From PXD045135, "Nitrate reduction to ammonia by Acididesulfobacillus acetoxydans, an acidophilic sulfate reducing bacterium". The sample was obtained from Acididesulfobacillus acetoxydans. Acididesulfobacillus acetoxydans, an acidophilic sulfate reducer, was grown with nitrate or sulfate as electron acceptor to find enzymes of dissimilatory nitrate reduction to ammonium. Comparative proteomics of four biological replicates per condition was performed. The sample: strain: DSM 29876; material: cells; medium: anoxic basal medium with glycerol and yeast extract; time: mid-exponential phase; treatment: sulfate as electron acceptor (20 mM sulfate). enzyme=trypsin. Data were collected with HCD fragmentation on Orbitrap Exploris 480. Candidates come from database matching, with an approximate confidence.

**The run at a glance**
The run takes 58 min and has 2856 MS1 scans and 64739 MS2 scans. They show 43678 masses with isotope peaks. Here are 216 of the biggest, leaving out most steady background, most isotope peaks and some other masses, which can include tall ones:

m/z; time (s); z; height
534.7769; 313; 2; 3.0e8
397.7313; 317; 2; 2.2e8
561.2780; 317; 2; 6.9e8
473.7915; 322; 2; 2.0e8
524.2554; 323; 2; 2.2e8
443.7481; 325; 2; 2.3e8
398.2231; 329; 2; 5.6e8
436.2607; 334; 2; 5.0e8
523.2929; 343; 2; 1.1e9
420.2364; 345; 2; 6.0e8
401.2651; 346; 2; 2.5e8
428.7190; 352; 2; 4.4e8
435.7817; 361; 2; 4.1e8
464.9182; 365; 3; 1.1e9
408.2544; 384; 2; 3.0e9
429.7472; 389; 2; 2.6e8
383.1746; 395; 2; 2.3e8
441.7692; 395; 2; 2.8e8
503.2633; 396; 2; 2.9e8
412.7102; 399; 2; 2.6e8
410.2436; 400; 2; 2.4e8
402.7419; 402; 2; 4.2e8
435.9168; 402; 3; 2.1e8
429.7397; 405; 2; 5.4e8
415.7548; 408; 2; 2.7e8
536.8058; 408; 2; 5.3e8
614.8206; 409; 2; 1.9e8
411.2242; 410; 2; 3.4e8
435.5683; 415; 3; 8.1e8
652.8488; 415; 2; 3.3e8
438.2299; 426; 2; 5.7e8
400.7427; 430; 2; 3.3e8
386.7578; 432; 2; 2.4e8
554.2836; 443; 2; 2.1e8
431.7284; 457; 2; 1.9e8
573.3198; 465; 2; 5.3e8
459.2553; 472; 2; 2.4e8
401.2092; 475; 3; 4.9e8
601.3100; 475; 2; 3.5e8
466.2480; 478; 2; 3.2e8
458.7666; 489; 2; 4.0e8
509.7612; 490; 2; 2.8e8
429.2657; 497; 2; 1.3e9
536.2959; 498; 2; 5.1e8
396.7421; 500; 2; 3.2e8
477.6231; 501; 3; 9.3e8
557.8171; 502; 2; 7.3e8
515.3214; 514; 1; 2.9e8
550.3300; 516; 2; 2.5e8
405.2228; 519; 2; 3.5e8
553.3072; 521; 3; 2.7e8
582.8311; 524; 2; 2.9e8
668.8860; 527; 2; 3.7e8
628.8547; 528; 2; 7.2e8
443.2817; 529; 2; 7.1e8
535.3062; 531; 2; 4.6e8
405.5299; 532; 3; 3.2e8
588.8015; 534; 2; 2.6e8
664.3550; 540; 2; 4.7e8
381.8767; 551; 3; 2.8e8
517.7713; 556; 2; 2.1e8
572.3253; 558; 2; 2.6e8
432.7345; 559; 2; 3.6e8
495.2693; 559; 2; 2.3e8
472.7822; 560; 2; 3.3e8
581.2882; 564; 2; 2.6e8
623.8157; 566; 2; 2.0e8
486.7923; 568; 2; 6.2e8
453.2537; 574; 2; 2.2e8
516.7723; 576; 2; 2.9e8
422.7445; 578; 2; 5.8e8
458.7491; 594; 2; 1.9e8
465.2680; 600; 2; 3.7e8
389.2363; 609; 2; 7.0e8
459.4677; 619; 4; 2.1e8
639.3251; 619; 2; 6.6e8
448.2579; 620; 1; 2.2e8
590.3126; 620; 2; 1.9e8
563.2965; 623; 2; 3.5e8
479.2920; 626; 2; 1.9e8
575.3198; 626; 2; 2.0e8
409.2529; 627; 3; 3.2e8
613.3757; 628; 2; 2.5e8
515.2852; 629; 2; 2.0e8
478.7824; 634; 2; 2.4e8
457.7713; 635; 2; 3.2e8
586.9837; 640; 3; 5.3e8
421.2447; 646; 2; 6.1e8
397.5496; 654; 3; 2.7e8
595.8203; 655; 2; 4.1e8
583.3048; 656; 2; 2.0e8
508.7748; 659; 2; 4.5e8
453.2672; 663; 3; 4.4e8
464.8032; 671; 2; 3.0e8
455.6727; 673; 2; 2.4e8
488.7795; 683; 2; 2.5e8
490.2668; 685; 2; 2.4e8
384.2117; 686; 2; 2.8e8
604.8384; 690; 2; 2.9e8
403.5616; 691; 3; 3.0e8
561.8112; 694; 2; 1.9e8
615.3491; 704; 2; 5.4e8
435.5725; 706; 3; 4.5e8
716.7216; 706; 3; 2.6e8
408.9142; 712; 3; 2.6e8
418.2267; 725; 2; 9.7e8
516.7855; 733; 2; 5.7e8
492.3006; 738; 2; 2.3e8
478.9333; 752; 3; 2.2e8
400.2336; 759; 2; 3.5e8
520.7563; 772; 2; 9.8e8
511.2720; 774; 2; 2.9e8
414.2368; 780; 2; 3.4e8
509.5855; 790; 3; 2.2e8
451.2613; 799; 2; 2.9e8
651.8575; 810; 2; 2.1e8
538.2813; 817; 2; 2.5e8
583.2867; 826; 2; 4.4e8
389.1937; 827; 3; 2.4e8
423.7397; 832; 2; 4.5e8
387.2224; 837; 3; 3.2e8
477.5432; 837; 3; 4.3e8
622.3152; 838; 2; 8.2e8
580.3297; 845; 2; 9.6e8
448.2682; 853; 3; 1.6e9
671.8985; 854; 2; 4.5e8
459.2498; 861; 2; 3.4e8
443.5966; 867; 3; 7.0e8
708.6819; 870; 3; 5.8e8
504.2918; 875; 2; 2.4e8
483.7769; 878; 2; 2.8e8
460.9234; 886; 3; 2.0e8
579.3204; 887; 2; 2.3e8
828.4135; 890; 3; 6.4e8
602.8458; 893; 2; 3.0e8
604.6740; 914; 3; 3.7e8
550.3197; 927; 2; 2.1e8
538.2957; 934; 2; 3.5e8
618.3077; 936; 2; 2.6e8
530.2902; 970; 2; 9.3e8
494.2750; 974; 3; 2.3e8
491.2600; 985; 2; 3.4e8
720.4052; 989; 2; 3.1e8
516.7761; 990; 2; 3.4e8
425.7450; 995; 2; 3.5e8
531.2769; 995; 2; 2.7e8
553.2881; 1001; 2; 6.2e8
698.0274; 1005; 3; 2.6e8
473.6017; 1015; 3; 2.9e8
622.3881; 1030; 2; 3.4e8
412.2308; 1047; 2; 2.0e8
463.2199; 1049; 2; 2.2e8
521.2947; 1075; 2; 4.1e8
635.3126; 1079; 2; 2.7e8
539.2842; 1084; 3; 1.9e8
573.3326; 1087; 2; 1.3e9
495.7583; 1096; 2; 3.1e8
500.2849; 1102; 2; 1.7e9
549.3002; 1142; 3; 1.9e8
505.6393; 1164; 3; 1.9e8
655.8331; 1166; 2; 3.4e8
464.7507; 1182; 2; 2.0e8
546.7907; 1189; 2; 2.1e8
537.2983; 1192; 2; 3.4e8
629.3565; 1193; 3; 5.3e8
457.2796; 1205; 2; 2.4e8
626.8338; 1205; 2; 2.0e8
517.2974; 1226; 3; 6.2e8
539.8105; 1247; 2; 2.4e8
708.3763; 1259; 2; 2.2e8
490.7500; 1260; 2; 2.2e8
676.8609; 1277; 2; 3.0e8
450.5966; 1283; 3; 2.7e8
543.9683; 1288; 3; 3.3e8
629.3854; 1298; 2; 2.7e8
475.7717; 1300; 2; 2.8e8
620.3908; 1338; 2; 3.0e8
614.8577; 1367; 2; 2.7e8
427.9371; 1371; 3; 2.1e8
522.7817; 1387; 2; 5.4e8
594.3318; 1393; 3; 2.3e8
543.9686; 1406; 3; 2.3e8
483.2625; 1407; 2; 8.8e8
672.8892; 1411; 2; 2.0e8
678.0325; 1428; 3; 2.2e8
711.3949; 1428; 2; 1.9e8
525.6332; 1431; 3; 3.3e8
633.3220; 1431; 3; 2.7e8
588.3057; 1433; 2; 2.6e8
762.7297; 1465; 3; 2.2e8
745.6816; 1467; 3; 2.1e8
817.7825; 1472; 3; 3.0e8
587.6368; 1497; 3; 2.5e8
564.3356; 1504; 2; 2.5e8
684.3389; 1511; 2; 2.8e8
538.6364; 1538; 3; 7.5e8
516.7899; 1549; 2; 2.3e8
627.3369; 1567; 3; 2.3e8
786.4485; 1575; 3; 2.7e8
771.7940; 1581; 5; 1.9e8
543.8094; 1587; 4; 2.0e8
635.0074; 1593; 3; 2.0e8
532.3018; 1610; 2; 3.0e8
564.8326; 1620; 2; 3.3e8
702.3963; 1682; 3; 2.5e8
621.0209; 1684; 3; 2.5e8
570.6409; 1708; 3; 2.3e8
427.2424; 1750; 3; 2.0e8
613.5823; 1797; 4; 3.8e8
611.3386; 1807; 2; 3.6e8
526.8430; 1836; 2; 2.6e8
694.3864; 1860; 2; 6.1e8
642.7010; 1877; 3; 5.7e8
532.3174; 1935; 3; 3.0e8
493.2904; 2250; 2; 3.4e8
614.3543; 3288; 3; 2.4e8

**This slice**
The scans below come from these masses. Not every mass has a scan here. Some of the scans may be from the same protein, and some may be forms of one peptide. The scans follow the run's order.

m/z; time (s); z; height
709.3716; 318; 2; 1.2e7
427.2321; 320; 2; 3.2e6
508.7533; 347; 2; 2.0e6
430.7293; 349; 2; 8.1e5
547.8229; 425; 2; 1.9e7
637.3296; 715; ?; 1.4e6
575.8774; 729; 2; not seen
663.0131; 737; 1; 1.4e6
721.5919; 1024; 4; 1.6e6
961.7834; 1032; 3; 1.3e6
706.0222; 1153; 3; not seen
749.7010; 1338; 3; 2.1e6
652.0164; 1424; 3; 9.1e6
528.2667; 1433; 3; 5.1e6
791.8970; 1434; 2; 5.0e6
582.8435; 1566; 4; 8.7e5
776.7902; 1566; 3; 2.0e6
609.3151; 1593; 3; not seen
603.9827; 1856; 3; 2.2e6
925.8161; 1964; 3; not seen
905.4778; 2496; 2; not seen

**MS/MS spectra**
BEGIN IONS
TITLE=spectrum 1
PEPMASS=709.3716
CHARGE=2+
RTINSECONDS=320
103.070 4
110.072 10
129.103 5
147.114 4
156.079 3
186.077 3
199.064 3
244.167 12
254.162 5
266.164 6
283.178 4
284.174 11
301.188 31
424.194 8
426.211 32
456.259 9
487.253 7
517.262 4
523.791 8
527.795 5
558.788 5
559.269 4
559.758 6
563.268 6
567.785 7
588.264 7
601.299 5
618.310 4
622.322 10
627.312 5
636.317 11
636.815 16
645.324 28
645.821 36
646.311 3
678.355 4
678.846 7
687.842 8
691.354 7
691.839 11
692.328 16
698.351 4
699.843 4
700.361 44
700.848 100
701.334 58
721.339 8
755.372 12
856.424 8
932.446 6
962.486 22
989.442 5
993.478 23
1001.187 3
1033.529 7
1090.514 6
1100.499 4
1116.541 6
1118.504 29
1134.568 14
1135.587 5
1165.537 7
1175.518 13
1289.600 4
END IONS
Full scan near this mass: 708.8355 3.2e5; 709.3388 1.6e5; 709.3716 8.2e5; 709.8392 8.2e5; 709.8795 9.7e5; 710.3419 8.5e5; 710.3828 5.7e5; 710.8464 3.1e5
Identified fragments:
- y1, 147.114
- y2, 284.174
- y4, 456.259
- b2, 254.162
- b9, 962.486
- b10, 1033.529
- b10++, 517.262
- b11, 1134.568
- b11++, 567.785
- b12++, 636.317
- y1-H2O, 129.103
- y2-H2O, 266.164
- y12-H2O++, 622.322
- b11-H2O++, 558.788
- b11-NH3++, 559.269
- b12-H2O++, 627.312
- p-H2O++, 700.361
- imm H, 110.072
- b12++ isotope, 636.815
Peptide: RPNLAGHTDATHK - probable, 90%
Probably mixed in: PRGDHTGPNGEGPK, charge 2, m/z 709.85; its peaks: y2 244.167, y3 301.188, b4 426.211, y5 487.253, b5 563.268, y6 601.299, y7 698.351, b7 721.339, y8 755.372, y9 856.424, y10 993.478, b11 1118.504, b12 1175.518

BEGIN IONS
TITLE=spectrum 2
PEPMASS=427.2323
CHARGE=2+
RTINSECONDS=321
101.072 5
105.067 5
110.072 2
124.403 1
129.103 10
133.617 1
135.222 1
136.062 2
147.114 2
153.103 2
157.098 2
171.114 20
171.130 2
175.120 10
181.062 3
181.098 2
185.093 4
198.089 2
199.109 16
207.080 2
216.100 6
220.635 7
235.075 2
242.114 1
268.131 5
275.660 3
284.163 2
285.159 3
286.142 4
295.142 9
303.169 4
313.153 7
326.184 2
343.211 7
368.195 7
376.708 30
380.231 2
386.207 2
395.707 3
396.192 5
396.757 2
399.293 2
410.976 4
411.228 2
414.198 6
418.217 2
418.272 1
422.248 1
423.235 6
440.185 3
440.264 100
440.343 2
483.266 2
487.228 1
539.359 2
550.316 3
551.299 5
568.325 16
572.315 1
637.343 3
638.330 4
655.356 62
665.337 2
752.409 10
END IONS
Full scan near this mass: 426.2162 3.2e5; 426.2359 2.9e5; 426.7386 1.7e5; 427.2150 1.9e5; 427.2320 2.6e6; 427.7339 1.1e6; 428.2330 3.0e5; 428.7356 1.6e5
Identified fragments:
- y1, 175.120
- y3, 343.211
- y4, 440.264
- y4++, 220.635
- y5, 568.325
- y6, 655.356
- y7, 752.409
- y7++, 376.708
- b2, 199.109
- b3, 286.142
- b4, 414.198
- y3-NH3, 326.184
- y4-NH3, 423.235
- y5-NH3, 551.299
- y6-H2O, 637.343
- y6-NH3, 638.330
- y7-NH3++, 368.195
- b2-H2O, 181.098
- b3-H2O, 268.131
- b4-H2O, 396.192
- a2, 171.114
- a4, 386.207
- internal-PS-CO, 157.098
- internal-PS, 185.093
- internal-SQ-H2O, 198.089
- internal-SQ, 216.100
- internal-PSQ-H2O, 295.142
- internal-PSQ, 313.153
- imm Q, 101.072
Peptide: TPSQPPAR - secure, 99%

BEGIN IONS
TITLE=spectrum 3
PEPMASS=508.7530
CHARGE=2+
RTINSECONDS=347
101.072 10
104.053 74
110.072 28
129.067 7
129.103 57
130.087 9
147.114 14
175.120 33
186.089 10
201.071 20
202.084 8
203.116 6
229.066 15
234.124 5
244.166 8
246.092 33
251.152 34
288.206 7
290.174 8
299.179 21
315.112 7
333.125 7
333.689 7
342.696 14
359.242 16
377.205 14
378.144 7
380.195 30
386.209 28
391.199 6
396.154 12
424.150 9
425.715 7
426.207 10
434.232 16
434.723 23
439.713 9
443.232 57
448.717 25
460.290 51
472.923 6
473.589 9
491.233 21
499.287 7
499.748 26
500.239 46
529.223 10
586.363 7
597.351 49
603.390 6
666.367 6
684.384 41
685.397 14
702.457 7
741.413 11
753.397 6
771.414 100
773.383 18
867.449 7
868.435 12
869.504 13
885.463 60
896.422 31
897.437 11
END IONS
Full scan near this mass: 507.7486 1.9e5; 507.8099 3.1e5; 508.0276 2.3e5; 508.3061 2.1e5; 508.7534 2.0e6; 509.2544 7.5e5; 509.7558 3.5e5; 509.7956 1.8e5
Identified fragments:
- y1, 175.120
- y2, 288.206
- y3, 359.242
- y4, 460.290
- y5, 597.351
- y5++, 299.179
- y6, 684.384
- y6++, 342.696
- y7, 771.414
- y7++, 386.209
- y8, 885.463
- y8++, 443.232
- b2, 246.092
- b3, 333.125
- y5-H2O++, 290.174
- y6-H2O, 666.367
- y6-H2O++, 333.689
- y7-H2O, 753.397
- y7-H2O++, 377.205
- y8-H2O, 867.449
- y8-NH3, 868.435
- y8-H2O++, 434.232
- y8-NH3++, 434.723
- b2-NH3, 229.066
- b3-H2O, 315.112
- p-H2O++, 499.748
- p-NH3++, 500.239
- internal-NS, 202.084
- imm M, 104.053
- imm H, 110.072
Peptide: MNSSHTALR - secure, 99%

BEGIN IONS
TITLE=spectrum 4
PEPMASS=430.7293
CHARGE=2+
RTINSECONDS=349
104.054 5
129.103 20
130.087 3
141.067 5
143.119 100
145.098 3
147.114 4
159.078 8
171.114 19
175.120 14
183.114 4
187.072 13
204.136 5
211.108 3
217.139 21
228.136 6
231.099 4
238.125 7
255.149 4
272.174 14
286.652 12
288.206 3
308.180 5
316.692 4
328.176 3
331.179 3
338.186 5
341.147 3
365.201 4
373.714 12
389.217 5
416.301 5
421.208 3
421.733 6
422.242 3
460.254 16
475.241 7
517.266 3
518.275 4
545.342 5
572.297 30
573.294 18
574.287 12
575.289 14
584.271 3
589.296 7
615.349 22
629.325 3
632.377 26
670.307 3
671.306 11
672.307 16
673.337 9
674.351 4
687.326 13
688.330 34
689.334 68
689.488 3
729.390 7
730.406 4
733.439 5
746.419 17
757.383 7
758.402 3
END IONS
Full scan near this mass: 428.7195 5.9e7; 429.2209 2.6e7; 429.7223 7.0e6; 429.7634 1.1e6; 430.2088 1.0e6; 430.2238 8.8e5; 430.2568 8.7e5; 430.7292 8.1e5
Identified fragments:
- y1, 147.114
- y4, 389.217
- y5, 460.254
- y6, 589.296
- b2, 171.114
- y1-H2O, 129.103
- y1-NH3, 130.087
- a2, 143.119
Peptide: GITEAGGQK - secure, 98%

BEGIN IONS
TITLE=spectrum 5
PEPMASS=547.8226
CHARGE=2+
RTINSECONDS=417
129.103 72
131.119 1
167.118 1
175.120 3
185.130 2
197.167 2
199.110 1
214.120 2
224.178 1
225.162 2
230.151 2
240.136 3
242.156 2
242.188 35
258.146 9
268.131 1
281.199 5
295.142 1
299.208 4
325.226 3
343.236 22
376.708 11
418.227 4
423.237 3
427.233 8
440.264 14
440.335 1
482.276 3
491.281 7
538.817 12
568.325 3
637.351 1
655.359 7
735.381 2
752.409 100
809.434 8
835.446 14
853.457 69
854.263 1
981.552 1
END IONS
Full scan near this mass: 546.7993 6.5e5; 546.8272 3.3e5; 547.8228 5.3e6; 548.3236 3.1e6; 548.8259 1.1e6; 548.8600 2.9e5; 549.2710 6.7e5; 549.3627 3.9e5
Compared with scan 2, this peptide measures about 241.18 Da heavier. Recurring here: scan 2's y1, y4, y5, y6, y7 and y7++.
Identified fragments:
- y1, 175.120
- y4, 440.264
- y5, 568.325
- y6, 655.359
- y7, 752.409
- y7++, 376.708
- y8, 853.457
- y8++, 427.233
- y9, 981.552
- y9++, 491.281
- b2, 242.188
- b3, 343.236
- y4-NH3, 423.237
- y6-H2O, 637.351
- y7-NH3, 735.381
- y8-H2O, 835.446
- y8-H2O++, 418.227
- y9-H2O++, 482.276
- b2-H2O, 224.178
- b2-NH3, 225.162
- b3-H2O, 325.226
- p-H2O++, 538.817
- internal-TP, 199.110
- internal-KT, 230.151
Peptide: LKTPSQPPAR - secure, 99%

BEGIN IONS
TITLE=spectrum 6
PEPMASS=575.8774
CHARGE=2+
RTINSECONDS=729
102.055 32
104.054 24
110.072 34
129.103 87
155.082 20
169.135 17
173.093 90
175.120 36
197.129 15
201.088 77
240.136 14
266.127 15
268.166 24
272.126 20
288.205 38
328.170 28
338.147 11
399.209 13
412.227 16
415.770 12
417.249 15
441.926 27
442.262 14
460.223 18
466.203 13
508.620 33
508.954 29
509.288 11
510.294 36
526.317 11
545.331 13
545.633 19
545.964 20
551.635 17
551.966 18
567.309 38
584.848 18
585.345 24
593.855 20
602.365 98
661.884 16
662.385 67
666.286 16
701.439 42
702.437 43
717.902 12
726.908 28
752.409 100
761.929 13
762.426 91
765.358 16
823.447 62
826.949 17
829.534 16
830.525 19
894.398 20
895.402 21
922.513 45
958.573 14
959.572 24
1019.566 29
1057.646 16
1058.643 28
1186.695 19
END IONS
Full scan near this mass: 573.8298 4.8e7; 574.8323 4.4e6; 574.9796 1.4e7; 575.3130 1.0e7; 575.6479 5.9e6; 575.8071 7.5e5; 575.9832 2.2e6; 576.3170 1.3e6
Identified fragments: no ion series assigned
Peptide: no peptide assigned
Several fragments fit a peptide of similar m/z: AEAEHQVEKVGKELR, charge 3, m/z 574.98; its peaks: y1 175.120, b2 201.088, b3 272.126, y2 288.205, y3 417.249, y5 602.365, b6 666.286, b7 765.358, b8 894.398, y8 958.573

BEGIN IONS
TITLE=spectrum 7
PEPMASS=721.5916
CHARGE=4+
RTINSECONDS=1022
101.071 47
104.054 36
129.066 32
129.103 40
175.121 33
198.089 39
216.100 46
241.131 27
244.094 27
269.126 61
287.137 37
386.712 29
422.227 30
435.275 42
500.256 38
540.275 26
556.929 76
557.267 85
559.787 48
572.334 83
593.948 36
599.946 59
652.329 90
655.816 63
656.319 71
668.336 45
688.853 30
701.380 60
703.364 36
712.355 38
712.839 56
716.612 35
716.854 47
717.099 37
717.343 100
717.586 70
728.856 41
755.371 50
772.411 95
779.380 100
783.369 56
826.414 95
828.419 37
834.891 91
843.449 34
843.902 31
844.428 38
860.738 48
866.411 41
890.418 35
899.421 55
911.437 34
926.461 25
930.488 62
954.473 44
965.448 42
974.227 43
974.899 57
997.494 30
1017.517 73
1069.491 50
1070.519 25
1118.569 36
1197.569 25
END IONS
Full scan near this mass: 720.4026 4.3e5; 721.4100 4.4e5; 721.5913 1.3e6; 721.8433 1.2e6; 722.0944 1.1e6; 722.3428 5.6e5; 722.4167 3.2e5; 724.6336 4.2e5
Identified fragments:
- y1, 175.121
- y3, 435.275
- y4, 572.334
- y5, 701.380
- y6, 772.411
- y6++, 386.712
- y7, 843.449
- y7++, 422.227
- y8, 930.488
- y9, 1017.517
- y10, 1118.569
- y10++, 559.787
- y13++, 652.329
- y14++, 728.856
- y15++, 779.380
- y16++, 843.902
- y18++, 965.448
- y24+++, 866.411
- b2, 129.066
- b3, 216.100
- b4, 287.137
- b8, 755.371
- b9, 826.414
- b10, 954.473
- b11, 1069.491
- b12, 1197.569
- y9-H2O++, 500.256
- y16-H2O++, 834.891
- y17-NH3++, 899.421
- b3-H2O, 198.089
- b4-H2O, 269.126
- a2, 101.071
- p-NH3++++, 717.343
- internal-DQ, 244.094
Peptide: AGSAPKDQAQDQETH(ox)GGATSSAAEHFLR - probable, 90%

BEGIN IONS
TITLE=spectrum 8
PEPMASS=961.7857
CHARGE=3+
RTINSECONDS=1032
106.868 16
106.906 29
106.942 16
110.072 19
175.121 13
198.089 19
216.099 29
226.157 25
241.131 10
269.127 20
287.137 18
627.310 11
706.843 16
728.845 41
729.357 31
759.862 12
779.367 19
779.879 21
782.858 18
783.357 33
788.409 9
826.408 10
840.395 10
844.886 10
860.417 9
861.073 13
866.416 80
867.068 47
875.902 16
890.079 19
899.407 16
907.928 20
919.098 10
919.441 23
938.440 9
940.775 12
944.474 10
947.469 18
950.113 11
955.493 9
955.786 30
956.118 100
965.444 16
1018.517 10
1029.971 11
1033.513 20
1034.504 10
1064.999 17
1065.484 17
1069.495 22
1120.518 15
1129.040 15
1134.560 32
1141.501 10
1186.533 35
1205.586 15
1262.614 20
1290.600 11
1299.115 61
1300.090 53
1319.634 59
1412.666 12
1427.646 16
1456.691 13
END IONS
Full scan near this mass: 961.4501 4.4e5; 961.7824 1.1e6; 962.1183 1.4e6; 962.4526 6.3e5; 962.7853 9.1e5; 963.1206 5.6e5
Same neutral mass as scan 7, at another charge and at about the same time. A modification may sit on another residue here, which would move the fragments between the two sites. The peaks in common include that scan's b3, b4, b9, b11, y1, y14++, y15++ and y18++.
Identified fragments:
- y1, 175.121
- y6, 788.409
- y9, 1033.513
- y10, 1134.560
- y11, 1205.586
- y12, 1262.614
- y13, 1319.634
- y14, 1456.691
- y14++, 728.845
- y15++, 779.367
- y17++, 907.928
- y18++, 965.444
- y20++, 1064.999
- y22++, 1186.533
- y24++, 1299.115
- y26+++, 919.098
- b3, 216.099
- b4, 287.137
- b7, 627.310
- b9, 826.408
- b11, 1069.495
- b14, 1427.646
- b15++, 782.858
- y17-NH3++, 899.407
- y21-NH3++, 1120.518
- y24-NH3++, 1290.600
- b3-H2O, 198.089
- b4-H2O, 269.127
- p-H2O+++, 955.786
- p-NH3+++, 956.118
- internal-PK, 226.157
- imm H, 110.072
- b15++ isotope, 783.357
Peptide: AGSAPKDQAQDQETHGGATSSAAEH(ox)FLR - favoured, 70%; else another sequence or form - outside chance, 30%

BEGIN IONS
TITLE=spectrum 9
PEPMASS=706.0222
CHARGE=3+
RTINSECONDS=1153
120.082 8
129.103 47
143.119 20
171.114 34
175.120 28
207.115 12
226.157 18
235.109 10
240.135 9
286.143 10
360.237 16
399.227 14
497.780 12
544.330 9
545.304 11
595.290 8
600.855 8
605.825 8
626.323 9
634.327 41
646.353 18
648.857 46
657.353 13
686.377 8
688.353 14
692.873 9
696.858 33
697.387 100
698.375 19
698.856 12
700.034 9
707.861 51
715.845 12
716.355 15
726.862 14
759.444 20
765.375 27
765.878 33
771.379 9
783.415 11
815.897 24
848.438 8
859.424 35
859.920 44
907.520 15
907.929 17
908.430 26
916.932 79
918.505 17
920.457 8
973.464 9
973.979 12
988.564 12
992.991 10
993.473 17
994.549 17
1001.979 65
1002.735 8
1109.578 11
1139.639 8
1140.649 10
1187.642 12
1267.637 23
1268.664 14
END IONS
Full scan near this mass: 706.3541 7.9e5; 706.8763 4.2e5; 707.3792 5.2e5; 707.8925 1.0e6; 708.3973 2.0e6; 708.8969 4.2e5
Identified fragments:
- y1, 175.120
- y3, 360.237
- y8, 907.520
- y9, 994.549
- y9++, 497.780
- y10, 1109.578
- y11++, 605.825
- y12, 1267.637
- y12++, 634.327
- y13++, 707.861
- y14++, 765.375
- y15++, 815.897
- y16++, 859.424
- y17++, 916.932
- y18++, 973.464
- y19++, 1001.979
- b2, 171.114
- b4, 399.227
- y13-H2O++, 698.856
- y17-H2O++, 907.929
- y17-NH3++, 908.430
- y19-H2O++, 992.991
- y19-NH3++, 993.473
- a2, 143.119
- internal-GID, 286.143
- imm F, 120.082
- y14++ isotope, 765.878
- y16++ isotope, 859.920
Peptide: IGIDSTDFGTDSGTNFKGKR - secure, 99%

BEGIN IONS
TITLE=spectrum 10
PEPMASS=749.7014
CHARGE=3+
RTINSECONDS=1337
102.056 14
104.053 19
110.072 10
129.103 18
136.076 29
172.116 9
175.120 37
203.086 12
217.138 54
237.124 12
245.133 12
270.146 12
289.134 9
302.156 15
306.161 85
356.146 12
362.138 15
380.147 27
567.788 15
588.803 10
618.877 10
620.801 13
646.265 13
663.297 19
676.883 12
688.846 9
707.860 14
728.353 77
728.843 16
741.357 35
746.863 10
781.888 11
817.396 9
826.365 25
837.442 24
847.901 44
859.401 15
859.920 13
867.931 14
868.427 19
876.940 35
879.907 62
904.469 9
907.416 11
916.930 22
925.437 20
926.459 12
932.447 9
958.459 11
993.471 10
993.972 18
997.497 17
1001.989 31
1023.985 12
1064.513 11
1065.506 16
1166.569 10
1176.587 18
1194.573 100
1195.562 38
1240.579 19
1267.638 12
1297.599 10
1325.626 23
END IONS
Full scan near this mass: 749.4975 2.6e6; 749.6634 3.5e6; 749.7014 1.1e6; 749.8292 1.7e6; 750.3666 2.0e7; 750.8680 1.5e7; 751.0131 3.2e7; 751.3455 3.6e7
Against scan 9, this peptide measures about 131.04 Da heavier. Shared peaks include that scan's y1, y12, y13++, y17++ and y19++. Shifted by that mass: scan 9's b2 to 302.156 (b3 here).
Identified fragments:
- y1, 175.120
- y12, 1267.638
- y13++, 707.860
- y17++, 916.930
- y19++, 1001.989
- b2, 245.133
- b3, 302.156
- y19-NH3++, 993.471
- a2, 217.138
- imm M, 104.053
- y19-NH3++ isotope, 993.972
Peptide: MIGIDSTDFGTDSGTNFKGKR - probable, 90%
Probably mixed in: TSVMRVYPMEMR, charge 2, m/z 750.37; its peaks: y2 306.161, y5 663.297, y6 826.365, y7 925.437, b10 1194.573

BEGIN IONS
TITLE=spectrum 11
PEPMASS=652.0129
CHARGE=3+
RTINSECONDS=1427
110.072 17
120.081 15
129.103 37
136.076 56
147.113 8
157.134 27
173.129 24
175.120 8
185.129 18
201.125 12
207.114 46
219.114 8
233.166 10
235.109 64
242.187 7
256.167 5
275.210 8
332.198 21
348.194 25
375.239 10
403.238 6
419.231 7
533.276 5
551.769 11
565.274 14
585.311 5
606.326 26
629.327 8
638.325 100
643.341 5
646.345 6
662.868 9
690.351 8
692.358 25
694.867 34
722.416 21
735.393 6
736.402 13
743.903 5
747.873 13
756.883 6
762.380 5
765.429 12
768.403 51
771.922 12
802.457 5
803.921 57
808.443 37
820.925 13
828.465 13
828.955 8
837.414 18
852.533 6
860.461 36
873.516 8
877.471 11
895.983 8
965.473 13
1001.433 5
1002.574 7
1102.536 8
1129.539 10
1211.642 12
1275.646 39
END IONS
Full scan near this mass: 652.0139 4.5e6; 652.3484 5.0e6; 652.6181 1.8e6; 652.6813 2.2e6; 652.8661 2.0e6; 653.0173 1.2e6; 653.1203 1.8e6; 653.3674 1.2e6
Identified fragments:
- y1, 147.113
- y2, 275.210
- y11, 1275.646
- y11++, 638.325
- y12++, 694.867
- y13++, 768.403
- y14++, 803.921
- y15++, 860.461
- y16++, 895.983
- b2, 235.109
- b3, 348.194
- b4, 419.231
- y1-H2O, 129.103
- y4-H2O, 533.276
- y11-CH4SO, 1211.642
- y11-CH4SO++, 606.326
- y12-CH4SO++, 662.868
- y13-CH4SO++, 736.402
- y14-CH4SO++, 771.922
- y15-CH4SO++, 828.465
- a2, 207.114
- internal-AL-CO, 157.134
- internal-AL, 185.129
- internal-AF, 219.114
- internal-ALA, 256.167
- internal-LAF, 332.198
- internal-ALAF, 403.238
- imm F, 120.081
- imm Y, 136.076
Peptide: YALAFIPAEARAEM(ox)EKK - secure, 99%
Probably mixed in: SILKEPAIHQFAEDSIR, charge 3, m/z 652.02; its peaks: y1 175.120, b2 201.125, y3 375.239, y7 837.414, y8 965.473, y9 1102.536

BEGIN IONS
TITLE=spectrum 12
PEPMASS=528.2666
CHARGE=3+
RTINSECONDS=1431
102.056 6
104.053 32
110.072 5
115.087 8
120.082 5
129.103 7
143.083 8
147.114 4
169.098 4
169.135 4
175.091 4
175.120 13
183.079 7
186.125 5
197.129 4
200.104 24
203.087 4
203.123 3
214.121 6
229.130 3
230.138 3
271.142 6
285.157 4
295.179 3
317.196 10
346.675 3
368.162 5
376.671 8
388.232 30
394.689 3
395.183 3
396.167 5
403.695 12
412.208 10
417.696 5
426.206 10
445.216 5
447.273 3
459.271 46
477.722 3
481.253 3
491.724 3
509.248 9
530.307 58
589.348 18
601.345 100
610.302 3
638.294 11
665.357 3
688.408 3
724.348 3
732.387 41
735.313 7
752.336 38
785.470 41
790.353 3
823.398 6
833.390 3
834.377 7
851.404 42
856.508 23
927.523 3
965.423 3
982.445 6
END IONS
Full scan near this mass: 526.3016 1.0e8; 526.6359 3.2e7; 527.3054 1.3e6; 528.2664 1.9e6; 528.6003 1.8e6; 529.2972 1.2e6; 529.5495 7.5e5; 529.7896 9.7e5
Identified fragments:
- y1, 175.120
- y3, 317.196
- y4, 388.232
- y5, 459.271
- y5++, 230.138
- y6, 530.307
- y7, 601.345
- y8, 732.387
- b4, 396.167
- b5, 509.248
- b6, 638.294
- b7, 752.336
- b7++, 376.671
- b8, 851.404
- b8++, 426.206
- b9, 982.445
- b9++, 491.724
- y2-NH3, 229.130
- b7-NH3, 735.313
- b7-NH3++, 368.162
- b8-H2O, 833.390
- b8-NH3, 834.377
- b8-NH3++, 417.696
- b9-NH3, 965.423
- a5, 481.253
- internal-AA-CO, 115.087
- internal-AA, 143.083
- internal-MA-CO, 175.091
- internal-NV-CO, 186.125
- internal-MA, 203.087
- internal-NV, 214.121
- internal-AAAA, 285.157
- imm E, 102.056
- imm M, 104.053
- imm H, 110.072
Peptide: GSHNLENVMAAAAAAR - secure, 99%
Probably mixed in: AQAPVPGIFR, charge 2, m/z 528.31; its peaks: b2 200.104, b3 271.142, y5 589.348, y7 785.470, y8 856.508

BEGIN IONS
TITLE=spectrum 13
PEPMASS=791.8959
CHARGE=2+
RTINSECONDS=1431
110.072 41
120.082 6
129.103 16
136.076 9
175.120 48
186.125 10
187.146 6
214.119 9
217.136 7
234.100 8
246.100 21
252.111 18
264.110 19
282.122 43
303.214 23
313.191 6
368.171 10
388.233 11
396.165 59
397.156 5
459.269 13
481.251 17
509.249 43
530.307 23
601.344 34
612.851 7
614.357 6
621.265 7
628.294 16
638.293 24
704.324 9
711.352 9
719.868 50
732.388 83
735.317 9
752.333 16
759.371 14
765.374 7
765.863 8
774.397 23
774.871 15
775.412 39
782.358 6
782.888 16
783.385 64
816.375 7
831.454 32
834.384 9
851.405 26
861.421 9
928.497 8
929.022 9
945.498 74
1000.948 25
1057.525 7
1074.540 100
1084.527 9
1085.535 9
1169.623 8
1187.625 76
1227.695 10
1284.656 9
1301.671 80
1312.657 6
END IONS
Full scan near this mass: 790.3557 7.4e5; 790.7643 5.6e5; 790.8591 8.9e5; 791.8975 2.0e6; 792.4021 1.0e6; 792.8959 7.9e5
The same neutral mass as scan 12, at another charge and at about the same time. The peaks in common include scan 12's b7, b8, y1, y4, y5, y6, y7 and y8.
Identified fragments:
- y1, 175.120
- y4, 388.233
- y5, 459.269
- y6, 530.307
- y7, 601.344
- y8, 732.388
- y9, 831.454
- y10, 945.498
- y11, 1074.540
- y12, 1187.625
- y13, 1301.671
- y14++, 719.868
- b3, 282.122
- b4, 396.165
- b5, 509.249
- b6, 638.293
- b7, 752.333
- b8, 851.405
- y12-H2O, 1169.623
- y14-NH3++, 711.352
- b3-H2O, 264.110
- b6-NH3, 621.265
- b8-NH3, 834.384
- a4, 368.171
- a5, 481.251
- p-H2O++, 782.888
- p-NH3++, 783.385
- internal-NV-CO, 186.125
- internal-NV, 214.119
- internal-HN, 252.111
- imm H, 110.072
Peptide: GSHNLENVMAAAAAAR - secure, 99%

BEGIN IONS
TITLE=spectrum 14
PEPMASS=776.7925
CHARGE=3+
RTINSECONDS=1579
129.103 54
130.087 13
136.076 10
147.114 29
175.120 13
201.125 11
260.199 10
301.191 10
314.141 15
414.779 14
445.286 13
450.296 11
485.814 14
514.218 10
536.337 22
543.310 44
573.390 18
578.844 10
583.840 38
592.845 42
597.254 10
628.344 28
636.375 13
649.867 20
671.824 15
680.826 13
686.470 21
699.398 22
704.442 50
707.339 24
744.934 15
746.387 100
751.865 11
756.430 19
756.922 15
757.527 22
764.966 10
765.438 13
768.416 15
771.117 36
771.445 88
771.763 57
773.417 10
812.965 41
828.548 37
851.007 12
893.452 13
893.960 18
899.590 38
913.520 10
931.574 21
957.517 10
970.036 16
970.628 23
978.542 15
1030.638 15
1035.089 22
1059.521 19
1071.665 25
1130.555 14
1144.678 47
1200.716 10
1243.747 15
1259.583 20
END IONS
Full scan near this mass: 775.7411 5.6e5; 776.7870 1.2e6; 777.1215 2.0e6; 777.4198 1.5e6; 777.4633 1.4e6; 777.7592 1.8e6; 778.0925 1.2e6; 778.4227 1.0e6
Identified fragments:
- y1, 147.114
- y2, 260.199
- y6, 704.442
- y8, 931.574
- y9, 1030.638
- y10, 1144.678
- y11, 1243.747
- y15++, 851.007
- b6, 628.344
- b9, 957.517
- b10++, 543.310
- b11++, 592.845
- b12++, 649.867
- b13++, 699.398
- b15++, 812.965
- b18++, 978.542
- b19++, 1035.089
- y1-H2O, 129.103
- y1-NH3, 130.087
- b11-H2O++, 583.840
- b18-NH3++, 970.036
- p-NH3+++, 771.117
- p-NH3+++ isotope, 771.445
Peptide: VRVTGDKSNKVNVNIPFSLIK - secure, 99%
Probably mixed in: RFEEALPTDAETAAAALKKAAR, charge 3, m/z 777.43; its peaks: y1 175.120, y5 573.390, y6 686.470, b6 746.387, y8 828.548, y9 899.590, y10 970.628, b9 1059.521, y11 1071.665, b10 1130.555, y12 1200.716

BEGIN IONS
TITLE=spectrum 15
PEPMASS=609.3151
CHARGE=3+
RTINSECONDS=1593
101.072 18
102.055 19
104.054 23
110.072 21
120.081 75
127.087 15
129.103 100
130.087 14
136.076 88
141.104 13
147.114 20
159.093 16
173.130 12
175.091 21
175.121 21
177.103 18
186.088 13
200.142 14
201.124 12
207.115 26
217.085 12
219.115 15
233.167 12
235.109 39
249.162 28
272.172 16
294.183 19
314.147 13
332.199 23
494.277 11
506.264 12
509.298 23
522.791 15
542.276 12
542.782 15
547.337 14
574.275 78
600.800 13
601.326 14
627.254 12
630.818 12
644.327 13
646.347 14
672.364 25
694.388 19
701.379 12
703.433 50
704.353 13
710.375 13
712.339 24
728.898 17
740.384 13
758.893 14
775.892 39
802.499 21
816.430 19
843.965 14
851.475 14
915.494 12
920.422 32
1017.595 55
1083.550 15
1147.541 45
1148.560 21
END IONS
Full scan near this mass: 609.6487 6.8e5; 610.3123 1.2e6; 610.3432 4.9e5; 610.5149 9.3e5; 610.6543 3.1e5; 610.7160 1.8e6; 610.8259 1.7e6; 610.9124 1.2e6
Relative to scan 11, this peptide measures about 128.09 Da lighter. The peaks in common include that scan's b2 and y1. Shifted by that mass, divided by the ion's charge: scan 11's y11 to 1147.541 (y10 here), y11++ to 574.275 (y10++ here), y12++ to 630.818 (y11++ here), y13++ to 704.353 (y12++ here).
Identified fragments:
- y1, 147.114
- y10, 1147.541
- y10++, 574.275
- y11++, 630.818
- y12++, 704.353
- b2, 235.109
- b14++, 775.892
- y1-H2O, 129.103
- y1-NH3, 130.087
- y10-CH4SO, 1083.550
- y10-CH4SO++, 542.276
- a2, 207.115
- internal-LAF, 332.199
- imm E, 102.055
- imm M, 104.054
- imm F, 120.081
- imm Y, 136.076
- y10-CH4SO++ isotope, 542.782
Peptide: YALAFIPAEARAEM(ox)EK - probable, 90%
Probably mixed in: AGGQVTKLDKVMDLPAPYDKPGMEPDFK, charge 5, m/z 610.31; its peaks: b3 186.088, y2 294.183, b4 314.147, y4 506.264, y8 920.422

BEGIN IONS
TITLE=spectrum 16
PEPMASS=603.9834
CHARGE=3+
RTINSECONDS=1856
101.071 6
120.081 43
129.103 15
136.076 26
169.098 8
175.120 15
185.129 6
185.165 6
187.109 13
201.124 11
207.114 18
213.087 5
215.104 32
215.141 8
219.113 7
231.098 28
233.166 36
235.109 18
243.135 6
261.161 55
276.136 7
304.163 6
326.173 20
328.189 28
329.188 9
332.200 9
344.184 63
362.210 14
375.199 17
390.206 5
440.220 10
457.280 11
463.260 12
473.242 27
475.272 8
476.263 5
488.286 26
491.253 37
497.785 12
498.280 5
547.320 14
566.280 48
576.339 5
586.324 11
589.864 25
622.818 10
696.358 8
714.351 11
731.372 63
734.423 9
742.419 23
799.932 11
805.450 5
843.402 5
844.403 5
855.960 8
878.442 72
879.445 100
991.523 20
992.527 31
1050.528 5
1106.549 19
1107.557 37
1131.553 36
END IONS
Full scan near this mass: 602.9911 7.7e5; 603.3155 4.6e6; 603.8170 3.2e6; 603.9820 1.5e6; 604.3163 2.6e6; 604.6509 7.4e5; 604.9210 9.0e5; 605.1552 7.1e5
Against scan 15, the neutral mass is about 16.00 Da lighter. Recurring here: scan 15's b2. Shifted by that mass, divided by the ion's charge: that scan's y10 to 1131.553, y10++ to 566.280, y11++ to 622.818, y12++ to 696.358.
Identified fragments:
- y10, 1131.553
- y10++, 566.280
- y11++, 622.818
- y12++, 696.358
- b2, 235.109
- y1-H2O, 129.103
- a2, 207.114
- imm F, 120.081
- imm Y, 136.076
Peptide: YALAFIPAEARAEMEK - probable, 90%
Probably mixed in: VDIFQDIAER, charge 2, m/z 603.32; its peaks: y1 175.120, b2 215.104, y2 304.163, b3 328.189, y3 375.199, y4 488.286, y6 731.372, y7 878.442, y8 991.523, y9 1106.549

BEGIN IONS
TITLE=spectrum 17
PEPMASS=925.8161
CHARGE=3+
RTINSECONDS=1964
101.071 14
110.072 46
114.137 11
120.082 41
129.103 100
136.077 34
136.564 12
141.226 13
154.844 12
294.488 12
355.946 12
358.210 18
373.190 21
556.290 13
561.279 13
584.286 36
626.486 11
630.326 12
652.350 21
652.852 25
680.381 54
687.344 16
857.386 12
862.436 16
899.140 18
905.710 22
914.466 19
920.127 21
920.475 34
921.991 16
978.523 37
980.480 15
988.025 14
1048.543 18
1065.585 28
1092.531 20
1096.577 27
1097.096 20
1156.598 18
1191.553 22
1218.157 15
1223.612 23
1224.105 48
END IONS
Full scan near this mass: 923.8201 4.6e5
Identified fragments:
- y3, 358.210
- y6, 680.381
- y9, 978.523
- y20++, 1096.577
- b5, 584.286
- b10, 1065.585
- b12++, 652.350
- b19++, 1048.543
- y1-H2O, 129.103
- y21-NH3++, 1156.598
- a5, 556.290
- p-NH3+++, 920.127
- imm Q, 101.071
- imm H, 110.072
- imm F, 120.082
- imm Y, 136.077
- b12++ isotope, 652.852
Peptide: GFELHPIGTIHTPYFSLNAPPQPNK - probable, 90%

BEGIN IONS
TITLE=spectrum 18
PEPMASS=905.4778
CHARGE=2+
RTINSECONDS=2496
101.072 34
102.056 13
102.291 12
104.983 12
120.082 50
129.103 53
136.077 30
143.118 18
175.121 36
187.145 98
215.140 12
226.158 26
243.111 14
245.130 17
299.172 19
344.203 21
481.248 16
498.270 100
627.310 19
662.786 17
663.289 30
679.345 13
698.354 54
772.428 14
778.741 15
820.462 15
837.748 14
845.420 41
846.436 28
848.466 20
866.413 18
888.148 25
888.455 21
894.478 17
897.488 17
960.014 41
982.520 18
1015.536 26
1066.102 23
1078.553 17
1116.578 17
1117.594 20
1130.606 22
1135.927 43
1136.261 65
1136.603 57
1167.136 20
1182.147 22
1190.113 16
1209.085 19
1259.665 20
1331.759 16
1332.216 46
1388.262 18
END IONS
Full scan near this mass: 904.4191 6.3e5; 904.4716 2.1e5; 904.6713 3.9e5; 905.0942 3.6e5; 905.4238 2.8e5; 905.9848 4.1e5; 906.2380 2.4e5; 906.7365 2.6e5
Identified fragments:
- y1, 175.121
- b2, 226.158
- b5, 498.270
- b8, 820.462
- b5-NH3, 481.248
- imm Q, 101.072
- imm Y, 136.077
Peptide: KPGQSPKPLMYSASYR - outside chance, 35%; else MITDSGGAGKYRGGLGIR via the M+1 peak - outside chance, 5%; else another sequence or form - uncertain, 60%

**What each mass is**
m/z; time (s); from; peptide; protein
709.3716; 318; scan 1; RPNLAGHTDATHK; Uncharacterized domain UPF0066, YaeB-like domain (A0A8S0Y2D2)
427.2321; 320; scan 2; TPSQPPAR; Uncharacterized domain UPF0066, YaeB-like domain (A0A8S0Y2D2)
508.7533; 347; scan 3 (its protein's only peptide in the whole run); MNSSHTALR; Glycoside hydrolase 18 (A0A8S0X4R0) (rests on one peptide)
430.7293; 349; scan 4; GITEAGGQK; murD
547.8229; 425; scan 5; LKTPSQPPAR; Uncharacterized domain UPF0066, YaeB-like domain (A0A8S0Y2D2)
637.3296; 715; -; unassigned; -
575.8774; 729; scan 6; unassigned; -
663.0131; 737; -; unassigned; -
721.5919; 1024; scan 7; AGSAPKDQAQDQETH(ox)GGATSSAAEHFLR; YvlB/LiaX N-terminal domain-containing protein (A0A8S0WLK9)
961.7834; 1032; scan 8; AGSAPKDQAQDQETHGGATSSAAEH(ox)FLR (uncertain); YvlB/LiaX N-terminal domain-containing protein (A0A8S0WLK9), if the peptide is right
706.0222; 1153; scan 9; IGIDSTDFGTDSGTNFKGKR; murD
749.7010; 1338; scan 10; MIGIDSTDFGTDSGTNFKGKR; murD
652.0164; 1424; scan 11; YALAFIPAEARAEM(ox)EKK; YvlB/LiaX N-terminal domain-containing protein (A0A8S0WLK9)
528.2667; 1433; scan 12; GSHNLENVMAAAAAAR; murD
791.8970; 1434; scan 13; GSHNLENVMAAAAAAR; murD
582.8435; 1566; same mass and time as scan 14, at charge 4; VRVTGDKSNKVNVNIPFSLIK; YvlB/LiaX N-terminal domain-containing protein (A0A8S0WLK9)
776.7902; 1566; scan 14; VRVTGDKSNKVNVNIPFSLIK; YvlB/LiaX N-terminal domain-containing protein (A0A8S0WLK9)
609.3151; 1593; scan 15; YALAFIPAEARAEM(ox)EK; YvlB/LiaX N-terminal domain-containing protein (A0A8S0WLK9)
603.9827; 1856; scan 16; YALAFIPAEARAEMEK; YvlB/LiaX N-terminal domain-containing protein (A0A8S0WLK9)
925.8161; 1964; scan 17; GFELHPIGTIHTPYFSLNAPPQPNK; Uncharacterized domain UPF0066, YaeB-like domain (A0A8S0Y2D2)
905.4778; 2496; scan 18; KPGQSPKPLMYSASYR (only a guess); -

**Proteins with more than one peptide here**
- Scans 1, 2, 5 and 17: 4 peptides of Uncharacterized domain UPF0066, YaeB-like domain (DEACI_1298, A0A8S0Y2D2). These scans cover residues 2-26, 222-234 and 237-246 of its 250 residues.
- Scans 4, 9, 10, 12 and 13: 4 peptides of UDP-N-acetylmuramoylalanine--D-glutamate ligase (murD, A0A8S0X6Y9). These scans cover residues 1-21, 290-305 and 473-481 of its 515 residues.
- Scans 7, 11, 14, 15 and 16: 4 peptides of YvlB/LiaX N-terminal domain-containing protein (DEACI_0703, A0A8S0WLK9). These scans cover residues 46-94 and 102-118 of its 162 residues. Scan 8 may belong here too.